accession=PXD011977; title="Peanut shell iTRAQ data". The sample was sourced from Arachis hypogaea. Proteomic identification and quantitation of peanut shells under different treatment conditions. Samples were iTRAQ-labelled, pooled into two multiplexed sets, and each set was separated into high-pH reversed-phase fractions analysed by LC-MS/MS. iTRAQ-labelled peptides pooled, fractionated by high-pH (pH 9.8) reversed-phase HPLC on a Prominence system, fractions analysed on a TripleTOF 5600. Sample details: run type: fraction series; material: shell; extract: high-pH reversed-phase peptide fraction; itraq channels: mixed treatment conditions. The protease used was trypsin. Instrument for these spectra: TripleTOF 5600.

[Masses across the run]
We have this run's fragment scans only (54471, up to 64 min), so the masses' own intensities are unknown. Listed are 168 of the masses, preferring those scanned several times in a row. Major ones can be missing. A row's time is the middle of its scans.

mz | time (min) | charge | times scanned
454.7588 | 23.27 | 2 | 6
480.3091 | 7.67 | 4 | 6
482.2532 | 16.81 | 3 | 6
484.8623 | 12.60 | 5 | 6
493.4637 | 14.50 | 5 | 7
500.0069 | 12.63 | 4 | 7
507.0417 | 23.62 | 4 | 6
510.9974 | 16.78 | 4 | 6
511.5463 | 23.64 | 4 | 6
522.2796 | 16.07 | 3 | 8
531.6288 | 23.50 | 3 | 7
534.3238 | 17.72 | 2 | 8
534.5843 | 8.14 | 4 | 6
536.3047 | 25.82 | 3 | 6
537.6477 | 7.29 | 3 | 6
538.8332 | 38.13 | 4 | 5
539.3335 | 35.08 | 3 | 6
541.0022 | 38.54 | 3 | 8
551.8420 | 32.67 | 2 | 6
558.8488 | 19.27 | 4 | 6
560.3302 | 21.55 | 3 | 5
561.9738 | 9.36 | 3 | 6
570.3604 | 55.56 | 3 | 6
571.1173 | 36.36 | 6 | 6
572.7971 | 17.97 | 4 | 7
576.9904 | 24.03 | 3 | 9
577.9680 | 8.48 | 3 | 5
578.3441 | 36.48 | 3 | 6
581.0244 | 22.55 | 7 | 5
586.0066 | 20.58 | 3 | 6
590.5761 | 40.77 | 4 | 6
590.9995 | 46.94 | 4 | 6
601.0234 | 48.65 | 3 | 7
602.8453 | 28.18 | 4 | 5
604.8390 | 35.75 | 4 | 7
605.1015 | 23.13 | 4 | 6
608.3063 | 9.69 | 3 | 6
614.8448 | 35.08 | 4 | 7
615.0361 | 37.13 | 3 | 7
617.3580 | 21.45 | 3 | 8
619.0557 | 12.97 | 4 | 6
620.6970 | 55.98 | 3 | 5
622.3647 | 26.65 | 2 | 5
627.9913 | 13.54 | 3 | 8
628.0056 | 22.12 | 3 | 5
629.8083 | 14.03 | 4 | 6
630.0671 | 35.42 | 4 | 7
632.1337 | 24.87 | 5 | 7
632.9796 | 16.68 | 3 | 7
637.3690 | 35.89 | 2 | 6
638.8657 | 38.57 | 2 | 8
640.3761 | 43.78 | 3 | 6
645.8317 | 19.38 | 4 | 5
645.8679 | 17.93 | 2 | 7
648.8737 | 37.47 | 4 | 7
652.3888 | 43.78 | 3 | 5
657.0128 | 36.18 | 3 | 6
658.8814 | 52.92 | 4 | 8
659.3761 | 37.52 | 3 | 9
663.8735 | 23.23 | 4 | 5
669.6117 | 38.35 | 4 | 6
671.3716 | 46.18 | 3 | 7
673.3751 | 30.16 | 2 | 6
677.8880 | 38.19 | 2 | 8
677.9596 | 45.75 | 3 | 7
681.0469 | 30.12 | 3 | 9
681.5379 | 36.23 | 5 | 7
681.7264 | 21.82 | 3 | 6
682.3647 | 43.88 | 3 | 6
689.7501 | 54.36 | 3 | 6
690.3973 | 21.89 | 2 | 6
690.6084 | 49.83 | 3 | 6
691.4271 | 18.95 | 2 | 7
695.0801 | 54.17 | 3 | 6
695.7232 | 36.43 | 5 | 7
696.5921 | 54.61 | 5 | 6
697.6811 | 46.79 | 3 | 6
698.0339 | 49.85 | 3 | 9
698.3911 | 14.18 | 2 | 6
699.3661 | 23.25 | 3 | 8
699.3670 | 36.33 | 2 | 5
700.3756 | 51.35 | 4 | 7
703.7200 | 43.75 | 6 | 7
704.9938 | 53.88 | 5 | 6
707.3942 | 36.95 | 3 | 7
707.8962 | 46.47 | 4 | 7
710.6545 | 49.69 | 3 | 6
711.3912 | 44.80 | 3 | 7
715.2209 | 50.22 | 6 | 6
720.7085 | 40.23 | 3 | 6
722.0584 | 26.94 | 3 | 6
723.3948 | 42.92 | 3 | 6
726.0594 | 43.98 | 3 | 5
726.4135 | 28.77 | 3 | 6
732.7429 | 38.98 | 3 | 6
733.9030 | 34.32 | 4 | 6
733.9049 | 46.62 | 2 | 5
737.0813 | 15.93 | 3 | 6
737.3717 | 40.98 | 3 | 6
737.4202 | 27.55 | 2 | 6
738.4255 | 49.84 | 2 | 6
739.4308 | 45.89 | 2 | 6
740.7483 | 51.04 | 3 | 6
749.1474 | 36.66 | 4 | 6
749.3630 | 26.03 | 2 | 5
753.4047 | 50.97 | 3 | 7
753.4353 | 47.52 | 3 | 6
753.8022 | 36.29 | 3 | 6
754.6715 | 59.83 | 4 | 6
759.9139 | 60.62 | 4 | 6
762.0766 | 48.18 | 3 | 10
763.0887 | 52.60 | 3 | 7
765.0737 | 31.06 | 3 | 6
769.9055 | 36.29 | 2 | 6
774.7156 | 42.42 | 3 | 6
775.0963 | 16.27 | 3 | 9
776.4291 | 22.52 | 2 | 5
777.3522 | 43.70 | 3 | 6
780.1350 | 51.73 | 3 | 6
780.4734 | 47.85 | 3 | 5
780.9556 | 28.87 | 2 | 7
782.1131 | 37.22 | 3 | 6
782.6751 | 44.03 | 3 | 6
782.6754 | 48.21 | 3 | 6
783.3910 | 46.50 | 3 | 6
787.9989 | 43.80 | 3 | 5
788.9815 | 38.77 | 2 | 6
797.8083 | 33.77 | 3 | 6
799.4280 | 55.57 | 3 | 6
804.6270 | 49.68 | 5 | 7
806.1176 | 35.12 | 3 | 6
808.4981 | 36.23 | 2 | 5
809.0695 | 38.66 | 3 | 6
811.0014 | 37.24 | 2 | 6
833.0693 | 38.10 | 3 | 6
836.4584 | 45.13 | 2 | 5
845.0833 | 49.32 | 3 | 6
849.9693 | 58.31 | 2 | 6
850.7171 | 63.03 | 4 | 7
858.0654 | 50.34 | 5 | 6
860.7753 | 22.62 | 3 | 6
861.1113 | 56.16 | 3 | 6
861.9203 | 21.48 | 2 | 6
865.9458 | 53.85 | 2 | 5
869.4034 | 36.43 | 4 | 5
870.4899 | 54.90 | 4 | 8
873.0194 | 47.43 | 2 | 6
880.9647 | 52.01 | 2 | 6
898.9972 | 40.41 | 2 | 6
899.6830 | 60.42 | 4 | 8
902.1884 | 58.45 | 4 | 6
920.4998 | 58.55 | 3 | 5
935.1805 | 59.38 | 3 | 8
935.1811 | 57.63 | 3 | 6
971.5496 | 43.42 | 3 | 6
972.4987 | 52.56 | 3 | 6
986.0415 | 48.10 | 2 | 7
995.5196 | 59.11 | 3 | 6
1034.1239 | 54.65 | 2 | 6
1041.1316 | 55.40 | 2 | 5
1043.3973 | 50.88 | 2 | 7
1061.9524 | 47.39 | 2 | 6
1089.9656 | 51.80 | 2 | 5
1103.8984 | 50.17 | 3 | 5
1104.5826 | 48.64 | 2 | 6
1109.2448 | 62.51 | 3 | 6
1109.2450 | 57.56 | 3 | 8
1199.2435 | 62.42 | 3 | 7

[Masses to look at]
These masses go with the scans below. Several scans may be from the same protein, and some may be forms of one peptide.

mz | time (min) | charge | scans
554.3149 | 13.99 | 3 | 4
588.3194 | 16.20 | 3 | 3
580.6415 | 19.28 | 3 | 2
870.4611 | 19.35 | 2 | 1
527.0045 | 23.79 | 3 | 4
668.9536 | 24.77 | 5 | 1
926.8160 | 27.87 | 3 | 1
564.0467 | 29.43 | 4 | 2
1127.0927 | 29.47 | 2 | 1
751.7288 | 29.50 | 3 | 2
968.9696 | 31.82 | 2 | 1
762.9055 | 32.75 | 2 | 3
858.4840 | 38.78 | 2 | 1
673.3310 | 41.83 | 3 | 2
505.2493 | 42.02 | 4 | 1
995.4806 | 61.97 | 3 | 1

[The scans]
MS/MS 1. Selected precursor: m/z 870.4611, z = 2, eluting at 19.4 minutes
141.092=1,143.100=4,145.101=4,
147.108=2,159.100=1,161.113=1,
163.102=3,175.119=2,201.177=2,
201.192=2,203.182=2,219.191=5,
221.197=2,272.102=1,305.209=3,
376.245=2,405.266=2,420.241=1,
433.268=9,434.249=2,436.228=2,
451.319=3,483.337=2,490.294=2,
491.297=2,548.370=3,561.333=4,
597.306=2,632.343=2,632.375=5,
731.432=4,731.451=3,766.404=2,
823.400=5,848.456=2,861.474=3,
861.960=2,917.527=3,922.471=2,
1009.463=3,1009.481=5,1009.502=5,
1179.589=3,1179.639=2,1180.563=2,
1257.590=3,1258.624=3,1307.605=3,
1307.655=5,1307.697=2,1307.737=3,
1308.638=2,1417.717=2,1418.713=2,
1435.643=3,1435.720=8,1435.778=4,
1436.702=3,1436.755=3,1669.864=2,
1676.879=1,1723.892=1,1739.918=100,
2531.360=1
Fragment matches: 175.119 -> y1; 433.268 -> b1; 436.228 -> y3; 490.294 -> b2; 561.333 -> b3; 632.375 -> b4; 731.432 -> b5; 823.400 -> y8; 861.960 -> precursor-NH3(2+); 917.527 -> b6; 1009.481 -> y9; 1179.589 -> y11; 1307.655 -> y13; 1739.918 -> precursor
Possible identities:
1. [iTRAQ8plex]-QGAAVWGGATTFNR (secure)

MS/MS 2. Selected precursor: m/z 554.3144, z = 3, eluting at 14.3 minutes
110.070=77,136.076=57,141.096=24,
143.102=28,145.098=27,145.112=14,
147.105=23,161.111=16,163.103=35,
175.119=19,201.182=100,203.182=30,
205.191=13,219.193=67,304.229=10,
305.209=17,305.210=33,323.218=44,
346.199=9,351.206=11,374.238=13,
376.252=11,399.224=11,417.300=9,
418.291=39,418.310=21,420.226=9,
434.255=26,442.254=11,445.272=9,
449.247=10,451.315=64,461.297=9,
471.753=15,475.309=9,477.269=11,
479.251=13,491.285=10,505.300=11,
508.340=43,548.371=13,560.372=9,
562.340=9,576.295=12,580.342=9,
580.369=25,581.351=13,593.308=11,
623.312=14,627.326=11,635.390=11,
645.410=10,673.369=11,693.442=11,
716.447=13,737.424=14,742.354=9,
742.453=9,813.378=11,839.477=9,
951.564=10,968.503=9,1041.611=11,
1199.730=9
Fragment matches: 136.076 -> imm. Y; 305.210 -> cleaved tag; 418.291 -> b1; 451.315 -> y1; 562.340 -> y2-H2O; 580.369 -> y2; 581.351 -> b2; 693.442 -> y3; 968.503 -> b6
Possible identities:
1. [iTRAQ8plex]-IYGSNELEK[iTRAQ8plex] (secure)

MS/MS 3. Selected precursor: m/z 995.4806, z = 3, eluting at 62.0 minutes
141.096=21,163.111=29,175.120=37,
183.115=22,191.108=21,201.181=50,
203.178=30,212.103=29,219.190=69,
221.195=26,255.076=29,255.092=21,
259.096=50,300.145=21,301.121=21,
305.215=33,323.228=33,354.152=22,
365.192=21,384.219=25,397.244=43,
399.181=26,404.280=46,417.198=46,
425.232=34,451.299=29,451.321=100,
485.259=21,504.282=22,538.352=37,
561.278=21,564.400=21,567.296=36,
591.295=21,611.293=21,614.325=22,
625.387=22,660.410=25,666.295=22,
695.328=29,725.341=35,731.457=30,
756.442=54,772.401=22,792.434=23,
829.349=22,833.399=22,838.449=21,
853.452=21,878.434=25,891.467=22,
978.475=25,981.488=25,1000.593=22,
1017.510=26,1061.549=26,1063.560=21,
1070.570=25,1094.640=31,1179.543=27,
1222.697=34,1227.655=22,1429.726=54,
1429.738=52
Fragment matches: no assignments
Possible identities: unassigned

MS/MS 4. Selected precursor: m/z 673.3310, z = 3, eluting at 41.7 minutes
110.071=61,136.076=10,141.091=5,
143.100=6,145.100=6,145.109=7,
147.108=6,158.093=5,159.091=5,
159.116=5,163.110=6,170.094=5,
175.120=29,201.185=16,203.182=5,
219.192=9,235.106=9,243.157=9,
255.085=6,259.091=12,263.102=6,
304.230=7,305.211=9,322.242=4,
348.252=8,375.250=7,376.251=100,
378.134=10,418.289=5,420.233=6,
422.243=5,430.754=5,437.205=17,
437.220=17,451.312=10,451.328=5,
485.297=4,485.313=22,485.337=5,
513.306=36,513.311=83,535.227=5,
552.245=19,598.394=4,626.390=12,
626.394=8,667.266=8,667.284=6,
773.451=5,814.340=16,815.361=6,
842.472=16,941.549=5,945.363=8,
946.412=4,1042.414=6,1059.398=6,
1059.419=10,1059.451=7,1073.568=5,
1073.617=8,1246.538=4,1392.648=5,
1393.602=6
Fragment matches: 110.071 -> imm. H; 158.093 -> y1-NH3; 175.120 -> y1; 235.106 -> internal FS; 263.102 -> internal FD; 348.252 -> a1; 376.251 -> b1; 430.754 -> b5(2+); 437.220 -> y3; 485.313 -> a2; 513.311 -> b2; 552.245 -> y4; 598.394 -> a3; 626.394 -> b3; 667.266 -> y5; 773.451 -> b4; 814.340 -> y6; 842.472 -> b5-H2O; 941.549 -> b6-H2O; 945.363 -> y7; 1042.414 -> y8-NH3; 1059.419 -> y8; 1073.617 -> b7
Possible identities:
1. [iTRAQ8plex]-AHIFSVNMFDDFDR (secure)

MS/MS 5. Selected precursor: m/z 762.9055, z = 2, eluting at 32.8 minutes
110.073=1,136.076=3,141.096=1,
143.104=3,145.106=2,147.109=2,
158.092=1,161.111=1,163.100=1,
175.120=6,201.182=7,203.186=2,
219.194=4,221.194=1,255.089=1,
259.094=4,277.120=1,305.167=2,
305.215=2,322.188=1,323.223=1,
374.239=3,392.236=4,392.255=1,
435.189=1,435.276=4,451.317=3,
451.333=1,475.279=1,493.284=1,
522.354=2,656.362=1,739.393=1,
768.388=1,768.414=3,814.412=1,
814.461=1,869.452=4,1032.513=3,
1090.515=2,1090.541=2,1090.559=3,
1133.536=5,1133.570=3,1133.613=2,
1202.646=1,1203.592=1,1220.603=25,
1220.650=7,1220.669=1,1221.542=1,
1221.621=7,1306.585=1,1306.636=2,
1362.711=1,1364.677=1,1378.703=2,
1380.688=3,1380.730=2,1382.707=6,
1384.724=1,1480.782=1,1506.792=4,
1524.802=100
Fragment matches: 136.076 -> imm. Y; 158.092 -> y1-NH3; 175.120 -> y1; 305.215 -> cleaved tag; 322.188 -> y2; 435.276 -> y3; 475.279 -> b2-H2O; 493.284 -> b2; 656.362 -> b3; 739.393 -> b4-H2O; 768.414 -> y6; 814.412 -> b5; 869.452 -> y7; 1032.513 -> y8; 1090.541 -> b7; 1133.570 -> y9; 1524.802 -> precursor
Possible identities:
1. [iTRAQ8plex]-STYTGFELFR (probable)

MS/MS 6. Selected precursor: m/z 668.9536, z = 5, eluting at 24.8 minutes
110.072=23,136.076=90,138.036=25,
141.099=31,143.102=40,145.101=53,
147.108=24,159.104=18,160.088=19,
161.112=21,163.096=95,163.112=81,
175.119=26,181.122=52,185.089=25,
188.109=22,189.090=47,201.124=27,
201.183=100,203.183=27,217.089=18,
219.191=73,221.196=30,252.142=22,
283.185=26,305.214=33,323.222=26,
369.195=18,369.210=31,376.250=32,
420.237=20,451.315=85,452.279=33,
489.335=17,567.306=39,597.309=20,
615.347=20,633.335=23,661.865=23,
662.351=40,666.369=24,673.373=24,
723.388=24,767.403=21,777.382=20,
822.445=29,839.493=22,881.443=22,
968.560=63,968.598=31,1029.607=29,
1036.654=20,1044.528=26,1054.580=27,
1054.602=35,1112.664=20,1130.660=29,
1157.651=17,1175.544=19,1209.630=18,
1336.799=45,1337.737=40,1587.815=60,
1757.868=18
Fragment matches: 136.076 -> imm. Y; 451.315 -> y1; 615.347 -> b5(2+); 661.865 -> y8(2+); 1029.607 -> b3; 1209.630 -> y7; 1587.815 -> b8
Possible identities:
1. [iTRAQ8plex]-K[iTRAQ8plex]YEAEDQDVSMLLSEQEREK[iTRAQ8plex] as its M+1 isotope (uncertain)
2. [iTRAQ8plex]-K[iTRAQ8plex]YEAEDQ[Deamidated]DVSMLLSEQEREK[iTRAQ8plex] (outside chance)
The 1 Da shift has two readings: isotope or deamidation.

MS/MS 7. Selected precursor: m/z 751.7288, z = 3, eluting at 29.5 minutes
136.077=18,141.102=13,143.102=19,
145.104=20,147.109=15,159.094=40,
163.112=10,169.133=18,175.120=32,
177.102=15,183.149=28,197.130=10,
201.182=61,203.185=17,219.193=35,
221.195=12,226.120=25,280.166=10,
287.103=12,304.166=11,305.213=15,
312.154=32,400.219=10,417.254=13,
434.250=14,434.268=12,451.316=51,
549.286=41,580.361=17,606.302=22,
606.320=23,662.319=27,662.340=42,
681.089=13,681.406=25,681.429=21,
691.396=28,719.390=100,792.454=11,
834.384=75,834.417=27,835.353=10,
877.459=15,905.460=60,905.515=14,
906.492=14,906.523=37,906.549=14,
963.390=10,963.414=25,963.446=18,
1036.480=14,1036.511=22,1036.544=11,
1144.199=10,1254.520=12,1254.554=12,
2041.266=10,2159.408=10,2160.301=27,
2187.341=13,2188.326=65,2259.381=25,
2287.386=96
Fragment matches: 159.094 -> imm. W; 305.213 -> cleaved tag; 312.154 -> internal PVD; 434.250 -> b1; 451.316 -> y1; 549.286 -> b2; 580.361 -> y2; 606.302 -> b3; 681.406 -> y3; 691.396 -> a4; 719.390 -> b4; 792.454 -> y4-NH3; 905.460 -> b5; 906.523 -> y5; 1036.511 -> b6
Possible identities:
1. [iTRAQ8plex]-EDGLWMPVDPQTEK[iTRAQ8plex] (secure)

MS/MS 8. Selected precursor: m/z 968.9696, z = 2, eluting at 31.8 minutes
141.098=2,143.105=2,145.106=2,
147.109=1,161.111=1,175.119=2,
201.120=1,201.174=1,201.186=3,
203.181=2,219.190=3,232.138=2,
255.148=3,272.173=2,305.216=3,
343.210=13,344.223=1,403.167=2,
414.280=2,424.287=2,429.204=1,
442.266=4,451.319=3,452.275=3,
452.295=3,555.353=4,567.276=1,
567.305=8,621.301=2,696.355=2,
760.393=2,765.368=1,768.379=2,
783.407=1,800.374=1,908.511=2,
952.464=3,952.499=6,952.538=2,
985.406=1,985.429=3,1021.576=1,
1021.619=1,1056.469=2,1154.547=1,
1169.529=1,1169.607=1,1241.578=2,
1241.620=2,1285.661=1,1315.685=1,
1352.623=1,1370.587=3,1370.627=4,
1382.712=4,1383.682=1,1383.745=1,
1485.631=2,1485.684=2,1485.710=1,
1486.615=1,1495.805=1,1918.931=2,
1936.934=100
Fragment matches: 175.119 -> y1; 255.148 -> y2-NH3; 272.173 -> y2; 343.210 -> y3; 424.287 -> a1; 452.275 -> b1; 567.305 -> b2; 621.301 -> y5; 696.355 -> b3; 765.368 -> b4-H2O; 768.379 -> y6; 952.499 -> y8; 985.429 -> b6; 1056.469 -> b7; 1154.547 -> y10; 1241.578 -> y11; 1352.623 -> y12-H2O; 1370.627 -> y12; 1485.631 -> y13; 1936.934 -> precursor
Possible identities:
1. [iTRAQ8plex]-FDESSDALFYDAPR (secure)

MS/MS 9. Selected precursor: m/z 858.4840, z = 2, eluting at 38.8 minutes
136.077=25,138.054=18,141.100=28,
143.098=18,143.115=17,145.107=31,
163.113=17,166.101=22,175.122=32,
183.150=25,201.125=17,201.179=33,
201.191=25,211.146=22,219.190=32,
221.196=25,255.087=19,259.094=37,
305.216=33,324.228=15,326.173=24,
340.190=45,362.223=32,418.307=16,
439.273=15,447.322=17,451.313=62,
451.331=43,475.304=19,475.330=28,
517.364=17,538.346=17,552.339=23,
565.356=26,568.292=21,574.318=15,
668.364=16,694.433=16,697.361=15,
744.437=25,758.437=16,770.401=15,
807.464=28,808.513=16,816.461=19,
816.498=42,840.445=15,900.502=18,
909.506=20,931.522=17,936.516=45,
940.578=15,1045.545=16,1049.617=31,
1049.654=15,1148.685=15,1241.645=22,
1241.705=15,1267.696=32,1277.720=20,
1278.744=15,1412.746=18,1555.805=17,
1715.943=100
Fragment matches: 201.125 -> a2; 326.173 -> b3; 451.313 -> y1; 565.356 -> y2; 568.292 -> b5; 744.437 -> y10(2+); 909.506 -> b8; 936.516 -> y5; 1049.617 -> y6; 1148.685 -> y7; 1277.720 -> y8
Possible identities:
1. DIPIEVLELENK[iTRAQ8plex] (secure)

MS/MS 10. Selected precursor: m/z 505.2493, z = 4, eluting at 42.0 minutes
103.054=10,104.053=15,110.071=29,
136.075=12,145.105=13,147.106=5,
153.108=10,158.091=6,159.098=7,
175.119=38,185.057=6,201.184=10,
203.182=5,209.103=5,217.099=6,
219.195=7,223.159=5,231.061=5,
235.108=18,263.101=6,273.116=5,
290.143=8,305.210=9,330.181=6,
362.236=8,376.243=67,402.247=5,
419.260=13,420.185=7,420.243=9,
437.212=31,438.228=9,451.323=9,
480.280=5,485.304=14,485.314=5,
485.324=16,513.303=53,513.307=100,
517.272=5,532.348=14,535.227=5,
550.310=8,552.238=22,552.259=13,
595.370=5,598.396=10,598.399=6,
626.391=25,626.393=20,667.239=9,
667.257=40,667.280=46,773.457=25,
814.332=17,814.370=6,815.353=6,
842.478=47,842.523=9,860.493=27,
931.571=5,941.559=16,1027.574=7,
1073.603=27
The same neutral mass as scan 4, in a different charge state and at about the same time. Shared peaks include scan 4's b3, b4, b7, y1, y3, y4, y5 and y6.
Fragment matches: 104.053 -> imm. M; 110.071 -> imm. H; 158.091 -> y1-NH3; 175.119 -> y1; 231.061 -> internal DD; 235.108 -> internal FS; 263.101 -> internal FD; 273.116 -> y2-NH3; 290.143 -> y2; 305.210 -> cleaved tag; 376.243 -> b1; 420.185 -> y3-NH3; 437.212 -> y3; 480.280 -> b6(2+); 485.314 -> a2; 513.307 -> b2; 552.238 -> y4; 598.399 -> a3; 626.393 -> b3; 667.257 -> y5; 773.457 -> b4; 814.332 -> y6; 842.478 -> b5-H2O; 860.493 -> b5; 941.559 -> b6-H2O; 1073.603 -> b7
Possible identities:
1. [iTRAQ8plex]-AHIFSVNMFDDFDR (secure)

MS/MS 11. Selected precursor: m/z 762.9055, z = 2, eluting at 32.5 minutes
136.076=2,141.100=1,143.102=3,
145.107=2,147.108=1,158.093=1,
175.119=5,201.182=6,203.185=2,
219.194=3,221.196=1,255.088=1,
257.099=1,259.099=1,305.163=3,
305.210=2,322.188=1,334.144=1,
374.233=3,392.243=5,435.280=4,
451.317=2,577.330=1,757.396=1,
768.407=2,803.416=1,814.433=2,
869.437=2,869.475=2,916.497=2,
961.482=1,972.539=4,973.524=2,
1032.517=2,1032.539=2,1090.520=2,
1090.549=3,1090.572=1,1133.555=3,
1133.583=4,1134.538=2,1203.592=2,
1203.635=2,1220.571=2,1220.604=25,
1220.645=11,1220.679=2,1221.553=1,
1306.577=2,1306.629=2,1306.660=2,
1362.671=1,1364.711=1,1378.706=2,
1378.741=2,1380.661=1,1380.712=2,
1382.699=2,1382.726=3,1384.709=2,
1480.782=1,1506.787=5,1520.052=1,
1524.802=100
Same precursor as scan 5 and at about the same time. The peaks in common include that scan's b7, y1, y2, y3, y6, y7, y8 and y9.
Fragment matches: 136.076 -> imm. Y; 158.093 -> y1-NH3; 175.119 -> y1; 305.163 -> y2-NH3; 322.188 -> y2; 392.243 -> b1; 435.280 -> y3; 757.396 -> b4; 768.407 -> y6; 814.433 -> b5; 869.437 -> y7; 961.482 -> b6; 1032.517 -> y8; 1090.549 -> b7; 1133.555 -> y9; 1203.635 -> b8; 1524.802 -> precursor
Possible identities:
1. [iTRAQ8plex]-STYTGFELFR (probable)

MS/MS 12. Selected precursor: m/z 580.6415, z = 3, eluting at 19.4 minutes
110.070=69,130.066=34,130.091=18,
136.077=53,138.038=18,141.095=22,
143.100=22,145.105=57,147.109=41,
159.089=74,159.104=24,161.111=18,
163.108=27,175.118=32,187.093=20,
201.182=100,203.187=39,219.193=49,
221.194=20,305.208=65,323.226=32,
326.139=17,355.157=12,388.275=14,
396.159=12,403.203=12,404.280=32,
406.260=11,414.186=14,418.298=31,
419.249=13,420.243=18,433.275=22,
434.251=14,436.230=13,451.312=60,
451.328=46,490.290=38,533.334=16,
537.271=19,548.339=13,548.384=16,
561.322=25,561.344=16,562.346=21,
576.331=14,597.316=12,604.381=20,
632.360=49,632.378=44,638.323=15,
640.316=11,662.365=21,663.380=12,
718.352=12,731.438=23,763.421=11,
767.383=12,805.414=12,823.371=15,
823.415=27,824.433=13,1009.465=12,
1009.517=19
Same neutral mass as scan 1, at another charge and at about the same time. Recurring here: that scan's b2, b3, b4, b5, y1, y3, y8 and y9.
Fragment matches: 159.089 -> imm. W; 175.118 -> y1; 305.208 -> cleaved tag; 403.203 -> y8-H2O(2+); 433.275 -> b1; 436.230 -> y3; 490.290 -> b2; 533.334 -> a3; 537.271 -> y4; 561.322 -> b3; 632.360 -> b4; 638.323 -> y5; 731.438 -> b5; 823.415 -> y8; 1009.465 -> y9
Possible identities:
1. [iTRAQ8plex]-QGAAVWGGATTFNR (secure)

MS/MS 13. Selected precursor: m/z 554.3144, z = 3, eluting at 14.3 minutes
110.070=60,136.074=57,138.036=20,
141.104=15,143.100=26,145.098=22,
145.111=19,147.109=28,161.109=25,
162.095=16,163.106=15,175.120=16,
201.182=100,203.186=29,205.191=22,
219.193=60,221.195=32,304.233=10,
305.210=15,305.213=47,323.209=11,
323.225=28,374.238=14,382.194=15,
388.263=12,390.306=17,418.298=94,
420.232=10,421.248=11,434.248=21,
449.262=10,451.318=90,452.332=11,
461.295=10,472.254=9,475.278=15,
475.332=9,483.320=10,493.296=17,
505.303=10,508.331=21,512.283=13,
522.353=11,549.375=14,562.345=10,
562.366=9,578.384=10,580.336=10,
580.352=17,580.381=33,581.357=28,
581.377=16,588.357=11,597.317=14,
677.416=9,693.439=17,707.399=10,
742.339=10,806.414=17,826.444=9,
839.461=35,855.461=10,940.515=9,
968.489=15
The same precursor as scan 2 and at about the same time. Shared peaks include that scan's b1, b2, b6, y1 and y3.
Fragment matches: 136.074 -> imm. Y; 305.210 -> cleaved tag; 390.306 -> a1; 418.298 -> b1; 451.318 -> y1; 512.283 -> y6(2+); 562.345 -> y2-H2O; 580.352 -> y2; 581.357 -> b2; 693.439 -> y3; 707.399 -> b4-H2O; 839.461 -> b5; 968.489 -> b6
Possible identities:
1. [iTRAQ8plex]-IYGSNELEK[iTRAQ8plex] (secure)

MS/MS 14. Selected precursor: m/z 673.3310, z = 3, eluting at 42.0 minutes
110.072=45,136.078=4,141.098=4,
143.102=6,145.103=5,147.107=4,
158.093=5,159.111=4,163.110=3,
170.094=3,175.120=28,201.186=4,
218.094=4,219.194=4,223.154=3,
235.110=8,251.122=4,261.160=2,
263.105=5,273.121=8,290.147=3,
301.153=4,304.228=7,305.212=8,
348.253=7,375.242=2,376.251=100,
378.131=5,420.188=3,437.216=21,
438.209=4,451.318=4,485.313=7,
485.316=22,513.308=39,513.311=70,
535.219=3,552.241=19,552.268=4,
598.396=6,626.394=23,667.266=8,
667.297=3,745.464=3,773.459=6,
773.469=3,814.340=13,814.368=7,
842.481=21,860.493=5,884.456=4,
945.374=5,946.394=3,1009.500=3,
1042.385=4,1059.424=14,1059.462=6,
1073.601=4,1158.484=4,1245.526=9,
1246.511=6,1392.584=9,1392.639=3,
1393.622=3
Same precursor as scan 4 and at about the same time. Shared peaks include scan 4's b7, y1, y3, y4, y5, y6, y7 and y8.
Fragment matches: 110.072 -> imm. H; 158.093 -> y1-NH3; 175.120 -> y1; 235.110 -> internal FS; 261.160 -> internal IF; 263.105 -> internal FD; 273.121 -> y2-NH3; 290.147 -> y2; 301.153 -> internal SVN; 305.212 -> cleaved tag; 348.253 -> a1; 376.251 -> b1; 378.131 -> internal FDD; 420.188 -> y3-NH3; 437.216 -> y3; 485.313 -> a2; 513.308 -> b2; 535.219 -> y4-NH3; 552.241 -> y4; 598.396 -> a3; 626.394 -> b3; 667.266 -> y5; 745.464 -> a4; 773.459 -> b4; 814.340 -> y6; 842.481 -> b5-H2O; 860.493 -> b5; 945.374 -> y7; 1042.385 -> y8-NH3; 1059.424 -> y8; 1073.601 -> b7; 1158.484 -> y9; 1245.526 -> y10; 1392.584 -> y11
Possible identities:
1. [iTRAQ8plex]-AHIFSVNMFDDFDR (secure)

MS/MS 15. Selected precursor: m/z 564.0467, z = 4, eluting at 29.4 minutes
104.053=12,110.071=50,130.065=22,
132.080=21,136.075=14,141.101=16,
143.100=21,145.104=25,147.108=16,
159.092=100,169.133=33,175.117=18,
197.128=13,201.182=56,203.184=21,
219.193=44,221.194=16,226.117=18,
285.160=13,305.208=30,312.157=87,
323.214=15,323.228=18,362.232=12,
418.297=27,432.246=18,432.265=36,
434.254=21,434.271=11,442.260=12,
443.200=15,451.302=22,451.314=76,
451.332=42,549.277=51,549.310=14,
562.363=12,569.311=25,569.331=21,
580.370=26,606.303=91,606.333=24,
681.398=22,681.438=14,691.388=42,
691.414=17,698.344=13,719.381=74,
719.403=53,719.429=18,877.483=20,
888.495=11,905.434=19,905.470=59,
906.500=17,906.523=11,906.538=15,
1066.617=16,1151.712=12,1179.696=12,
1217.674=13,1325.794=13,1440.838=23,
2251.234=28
Same neutral mass as scan 7, in a different charge state and at about the same time. Shared peaks include that scan's b2, b3, b4, b5, y1, y2, y3 and y5.
Fragment matches: 104.053 -> imm. M; 159.092 -> imm. W; 312.157 -> internal PVD; 434.254 -> b1; 451.314 -> y1; 549.277 -> b2; 580.370 -> y2; 606.303 -> b3; 681.398 -> y3; 691.388 -> a4; 719.381 -> b4; 888.495 -> y5-H2O; 905.470 -> b5; 906.523 -> y5; 1217.674 -> y8
Possible identities:
1. [iTRAQ8plex]-EDGLWMPVDPQTEK[iTRAQ8plex] (secure)

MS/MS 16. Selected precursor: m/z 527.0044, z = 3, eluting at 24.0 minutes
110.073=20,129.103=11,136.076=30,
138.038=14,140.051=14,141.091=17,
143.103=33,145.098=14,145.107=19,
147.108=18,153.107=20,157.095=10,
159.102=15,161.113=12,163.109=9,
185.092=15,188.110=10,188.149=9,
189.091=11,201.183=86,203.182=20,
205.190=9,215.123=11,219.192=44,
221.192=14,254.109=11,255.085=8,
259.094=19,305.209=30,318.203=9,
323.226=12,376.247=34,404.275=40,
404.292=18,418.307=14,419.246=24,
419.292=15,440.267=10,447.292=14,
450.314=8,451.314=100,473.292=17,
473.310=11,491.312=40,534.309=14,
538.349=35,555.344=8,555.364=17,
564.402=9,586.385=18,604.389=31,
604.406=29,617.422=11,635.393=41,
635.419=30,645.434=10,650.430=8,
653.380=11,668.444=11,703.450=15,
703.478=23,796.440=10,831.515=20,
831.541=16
Fragment matches: 305.209 -> cleaved tag; 318.203 -> y3(2+); 404.275 -> b1; 451.314 -> y1; 473.292 -> b2-H2O; 491.312 -> b2; 538.349 -> y2; 586.385 -> b3-H2O; 604.389 -> b3; 635.393 -> y3; 703.450 -> b4; 831.515 -> b5
Possible identities:
1. [iTRAQ8plex]-VSLVQIPSK[iTRAQ8plex] (secure)

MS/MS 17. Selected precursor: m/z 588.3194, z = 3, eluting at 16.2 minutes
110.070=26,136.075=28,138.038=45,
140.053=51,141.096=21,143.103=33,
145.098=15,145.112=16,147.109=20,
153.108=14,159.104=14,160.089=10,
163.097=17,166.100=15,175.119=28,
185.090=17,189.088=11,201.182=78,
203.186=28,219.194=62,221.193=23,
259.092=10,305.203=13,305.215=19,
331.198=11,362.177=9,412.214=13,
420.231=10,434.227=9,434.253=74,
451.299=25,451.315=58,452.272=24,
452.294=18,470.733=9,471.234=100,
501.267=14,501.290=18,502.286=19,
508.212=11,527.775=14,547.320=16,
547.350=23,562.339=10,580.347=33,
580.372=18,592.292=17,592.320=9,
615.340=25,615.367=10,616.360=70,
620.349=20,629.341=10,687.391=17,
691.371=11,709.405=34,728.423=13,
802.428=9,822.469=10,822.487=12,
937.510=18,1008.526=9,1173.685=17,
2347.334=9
Fragment matches: 434.253 -> b1; 451.315 -> y1; 471.234 -> y5(2+); 527.775 -> y6(2+); 691.371 -> b3-H2O; 822.469 -> b4; 937.510 -> b5
Possible identities:
1. [iTRAQ8plex]-EFQLDM[Oxidation]PMK[iTRAQ8plex] (uncertain)
2. [iTRAQ8plex]-EFQLDMPM[Oxidation]K[iTRAQ8plex] (uncertain)
Same sequence; the site is what is uncertain.

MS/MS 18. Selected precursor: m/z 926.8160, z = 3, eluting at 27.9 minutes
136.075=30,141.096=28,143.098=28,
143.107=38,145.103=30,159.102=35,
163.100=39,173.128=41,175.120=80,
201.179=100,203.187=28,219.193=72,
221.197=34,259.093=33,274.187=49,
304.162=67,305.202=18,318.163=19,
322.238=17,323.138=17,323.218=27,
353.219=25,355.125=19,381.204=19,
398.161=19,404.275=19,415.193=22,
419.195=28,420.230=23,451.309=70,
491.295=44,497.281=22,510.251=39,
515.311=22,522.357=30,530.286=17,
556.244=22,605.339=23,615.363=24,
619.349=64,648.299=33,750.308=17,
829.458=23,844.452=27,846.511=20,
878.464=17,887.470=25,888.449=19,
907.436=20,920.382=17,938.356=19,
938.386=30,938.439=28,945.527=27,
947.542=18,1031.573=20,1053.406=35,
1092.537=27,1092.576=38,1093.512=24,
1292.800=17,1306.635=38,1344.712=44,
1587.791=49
Fragment matches: 136.075 -> imm. Y; 175.120 -> y1; 304.162 -> y2; 415.193 -> y3-NH3; 515.311 -> b3(2+); 615.363 -> b5(2+); 648.299 -> y5; 878.464 -> b10-H2O(2+); 887.470 -> b10(2+); 1092.537 -> y9; 1306.635 -> y11; 1344.712 -> b6; 1587.791 -> b8
Possible identities:
1. [iTRAQ8plex]-K[iTRAQ8plex]YEAEDQDVSMLLSEQER (secure)

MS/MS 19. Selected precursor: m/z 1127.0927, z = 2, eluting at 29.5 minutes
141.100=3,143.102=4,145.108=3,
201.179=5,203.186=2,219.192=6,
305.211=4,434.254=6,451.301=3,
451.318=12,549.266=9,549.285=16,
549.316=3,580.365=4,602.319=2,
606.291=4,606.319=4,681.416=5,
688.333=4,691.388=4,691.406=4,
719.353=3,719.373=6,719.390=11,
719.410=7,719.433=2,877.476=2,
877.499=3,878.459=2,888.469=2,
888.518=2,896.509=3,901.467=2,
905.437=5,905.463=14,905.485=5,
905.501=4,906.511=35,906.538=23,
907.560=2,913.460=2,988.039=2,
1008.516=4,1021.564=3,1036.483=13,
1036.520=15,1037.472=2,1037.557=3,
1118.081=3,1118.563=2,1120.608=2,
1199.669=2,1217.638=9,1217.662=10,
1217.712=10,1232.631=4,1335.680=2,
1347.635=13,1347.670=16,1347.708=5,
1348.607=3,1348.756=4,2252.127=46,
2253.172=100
The same neutral mass as scan 7, at another charge and at about the same time. Shared peaks include that scan's b2, b4, b5, b6, y1, y2, y3 and y5.
Fragment matches: 305.211 -> cleaved tag; 434.254 -> b1; 451.318 -> y1; 549.285 -> b2; 580.365 -> y2; 681.416 -> y3; 719.390 -> b4; 877.476 -> a5; 888.518 -> y5-H2O; 901.467 -> y13-H2O(2+); 905.463 -> b5; 906.511 -> y5; 1008.516 -> a6; 1021.564 -> y6; 1036.520 -> b6; 1118.081 -> precursor-H2O(2+); 1118.563 -> precursor-NH3(2+); 1120.608 -> y7; 1199.669 -> y8-H2O; 1217.662 -> y8; 1232.631 -> b8; 1347.670 -> b9; 2253.172 -> precursor
Possible identities:
1. [iTRAQ8plex]-EDGLWMPVDPQTEK[iTRAQ8plex] (secure)

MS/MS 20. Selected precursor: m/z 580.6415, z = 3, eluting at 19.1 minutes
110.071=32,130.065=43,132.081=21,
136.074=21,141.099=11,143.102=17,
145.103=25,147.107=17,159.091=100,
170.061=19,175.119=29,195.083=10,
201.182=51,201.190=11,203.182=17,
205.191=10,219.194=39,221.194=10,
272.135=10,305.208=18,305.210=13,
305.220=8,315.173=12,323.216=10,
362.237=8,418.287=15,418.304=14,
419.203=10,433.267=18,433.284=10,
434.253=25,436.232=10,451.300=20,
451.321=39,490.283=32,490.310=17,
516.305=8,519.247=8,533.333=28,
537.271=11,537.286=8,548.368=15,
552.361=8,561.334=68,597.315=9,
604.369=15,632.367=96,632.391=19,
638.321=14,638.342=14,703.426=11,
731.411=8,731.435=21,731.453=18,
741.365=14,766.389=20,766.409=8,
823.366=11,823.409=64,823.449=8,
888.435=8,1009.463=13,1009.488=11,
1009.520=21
Same precursor as scan 12 and at about the same time. Recurring here: that scan's b4, b5, y1, y3, y4, y5, y8 and y9.
Fragment matches: 159.091 -> imm. W; 175.119 -> y1; 272.135 -> y2-NH3; 305.210 -> cleaved tag; 419.203 -> y3-NH3; 433.267 -> b1; 436.232 -> y3; 490.283 -> b2; 533.333 -> a3; 537.271 -> y4; 561.334 -> b3; 604.369 -> a4; 632.367 -> b4; 638.321 -> y5; 731.435 -> b5; 766.389 -> y7; 823.409 -> y8; 1009.488 -> y9
Possible identities:
1. [iTRAQ8plex]-QGAAVWGGATTFNR (secure)

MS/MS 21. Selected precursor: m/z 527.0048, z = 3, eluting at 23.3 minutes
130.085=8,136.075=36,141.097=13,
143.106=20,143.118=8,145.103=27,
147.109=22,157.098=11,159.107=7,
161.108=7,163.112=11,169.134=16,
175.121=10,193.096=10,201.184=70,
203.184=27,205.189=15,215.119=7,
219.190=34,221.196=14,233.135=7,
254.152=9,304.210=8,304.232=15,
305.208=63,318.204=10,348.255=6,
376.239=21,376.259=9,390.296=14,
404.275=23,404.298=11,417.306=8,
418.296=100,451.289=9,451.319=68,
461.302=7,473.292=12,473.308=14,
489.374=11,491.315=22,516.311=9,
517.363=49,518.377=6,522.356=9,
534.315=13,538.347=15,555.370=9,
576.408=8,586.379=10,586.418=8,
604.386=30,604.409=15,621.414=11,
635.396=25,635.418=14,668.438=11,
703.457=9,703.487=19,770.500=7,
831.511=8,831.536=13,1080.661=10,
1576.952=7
The same precursor as scan 16. Recurring here: scan 16's b1, b2, b3, b4, y1, y2, y3 and y3(2+).
Fragment matches: 305.208 -> cleaved tag; 318.204 -> y3(2+); 404.275 -> b1; 451.319 -> y1; 473.308 -> b2-H2O; 491.315 -> b2; 538.347 -> y2; 576.408 -> a3; 586.379 -> b3-H2O; 604.386 -> b3; 635.396 -> y3; 703.457 -> b4; 831.536 -> b5
Possible identities:
1. [iTRAQ8plex]-VSLVQIPSK[iTRAQ8plex] (secure)

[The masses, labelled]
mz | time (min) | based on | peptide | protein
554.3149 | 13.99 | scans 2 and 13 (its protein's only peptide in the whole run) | [iTRAQ8plex]-IYGSNELEK[iTRAQ8plex] | P-type Ca(2+) transporter (A0A445CJB1) (rests on one peptide)
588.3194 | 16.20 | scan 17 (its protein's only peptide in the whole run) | [iTRAQ8plex]-EFQLDM[Oxidation]PMK[iTRAQ8plex] (site uncertain) | Uncharacterized protein (A0A445CL34) (rests on one peptide)
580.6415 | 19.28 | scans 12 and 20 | [iTRAQ8plex]-QGAAVWGGATTFNR | Eukaryotic translation initiation factor 3 subunit B (A0A444X619)
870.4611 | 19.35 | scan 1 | [iTRAQ8plex]-QGAAVWGGATTFNR | Eukaryotic translation initiation factor 3 subunit B (A0A444X619)
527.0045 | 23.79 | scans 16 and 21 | [iTRAQ8plex]-VSLVQIPSK[iTRAQ8plex] | Eukaryotic translation initiation factor 3 subunit B (A0A444X619)
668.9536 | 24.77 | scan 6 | [iTRAQ8plex]-K[iTRAQ8plex]YEAEDQDVSMLLSEQEREK[iTRAQ8plex] as its M+1 isotope (uncertain) | Eukaryotic translation initiation factor 3 subunit B (A0A444X619), if the peptide is right
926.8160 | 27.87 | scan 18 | [iTRAQ8plex]-K[iTRAQ8plex]YEAEDQDVSMLLSEQER | Eukaryotic translation initiation factor 3 subunit B (A0A444X619)
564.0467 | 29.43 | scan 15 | [iTRAQ8plex]-EDGLWMPVDPQTEK[iTRAQ8plex] | Eukaryotic translation initiation factor 3 subunit B (A0A444X619)
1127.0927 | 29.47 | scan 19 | [iTRAQ8plex]-EDGLWMPVDPQTEK[iTRAQ8plex] | Eukaryotic translation initiation factor 3 subunit B (A0A444X619)
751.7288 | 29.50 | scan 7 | [iTRAQ8plex]-EDGLWMPVDPQTEK[iTRAQ8plex] | Eukaryotic translation initiation factor 3 subunit B (A0A444X619)
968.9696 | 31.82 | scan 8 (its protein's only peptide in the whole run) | [iTRAQ8plex]-FDESSDALFYDAPR | Methyltransferase type 11 domain-containing protein (A0A445D3B2) (rests on one peptide)
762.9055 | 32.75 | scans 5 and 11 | [iTRAQ8plex]-STYTGFELFR | Eukaryotic translation initiation factor 3 subunit B (A0A444X619)
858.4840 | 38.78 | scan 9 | DIPIEVLELENK[iTRAQ8plex] | Eukaryotic translation initiation factor 3 subunit B (A0A444X619)
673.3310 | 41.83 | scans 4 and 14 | [iTRAQ8plex]-AHIFSVNMFDDFDR | Eukaryotic translation initiation factor 3 subunit B (A0A444X619)
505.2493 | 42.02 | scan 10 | [iTRAQ8plex]-AHIFSVNMFDDFDR | Eukaryotic translation initiation factor 3 subunit B (A0A444X619)
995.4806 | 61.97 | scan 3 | no label | -

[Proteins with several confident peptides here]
- Scans 1, 4, 5, 7, 9, 10, 11, 12, 14, 15, 16, 18, 19, 20 and 21: 7 peptides of Eukaryotic translation initiation factor 3 subunit B (Ahy_B10g104643, A0A444X619). These scans cover residues 94-107, 137-150, 234-247, 392-400, 438-447, 452-463 and 634-651 of its 717 residues. Scan 6 may belong here too.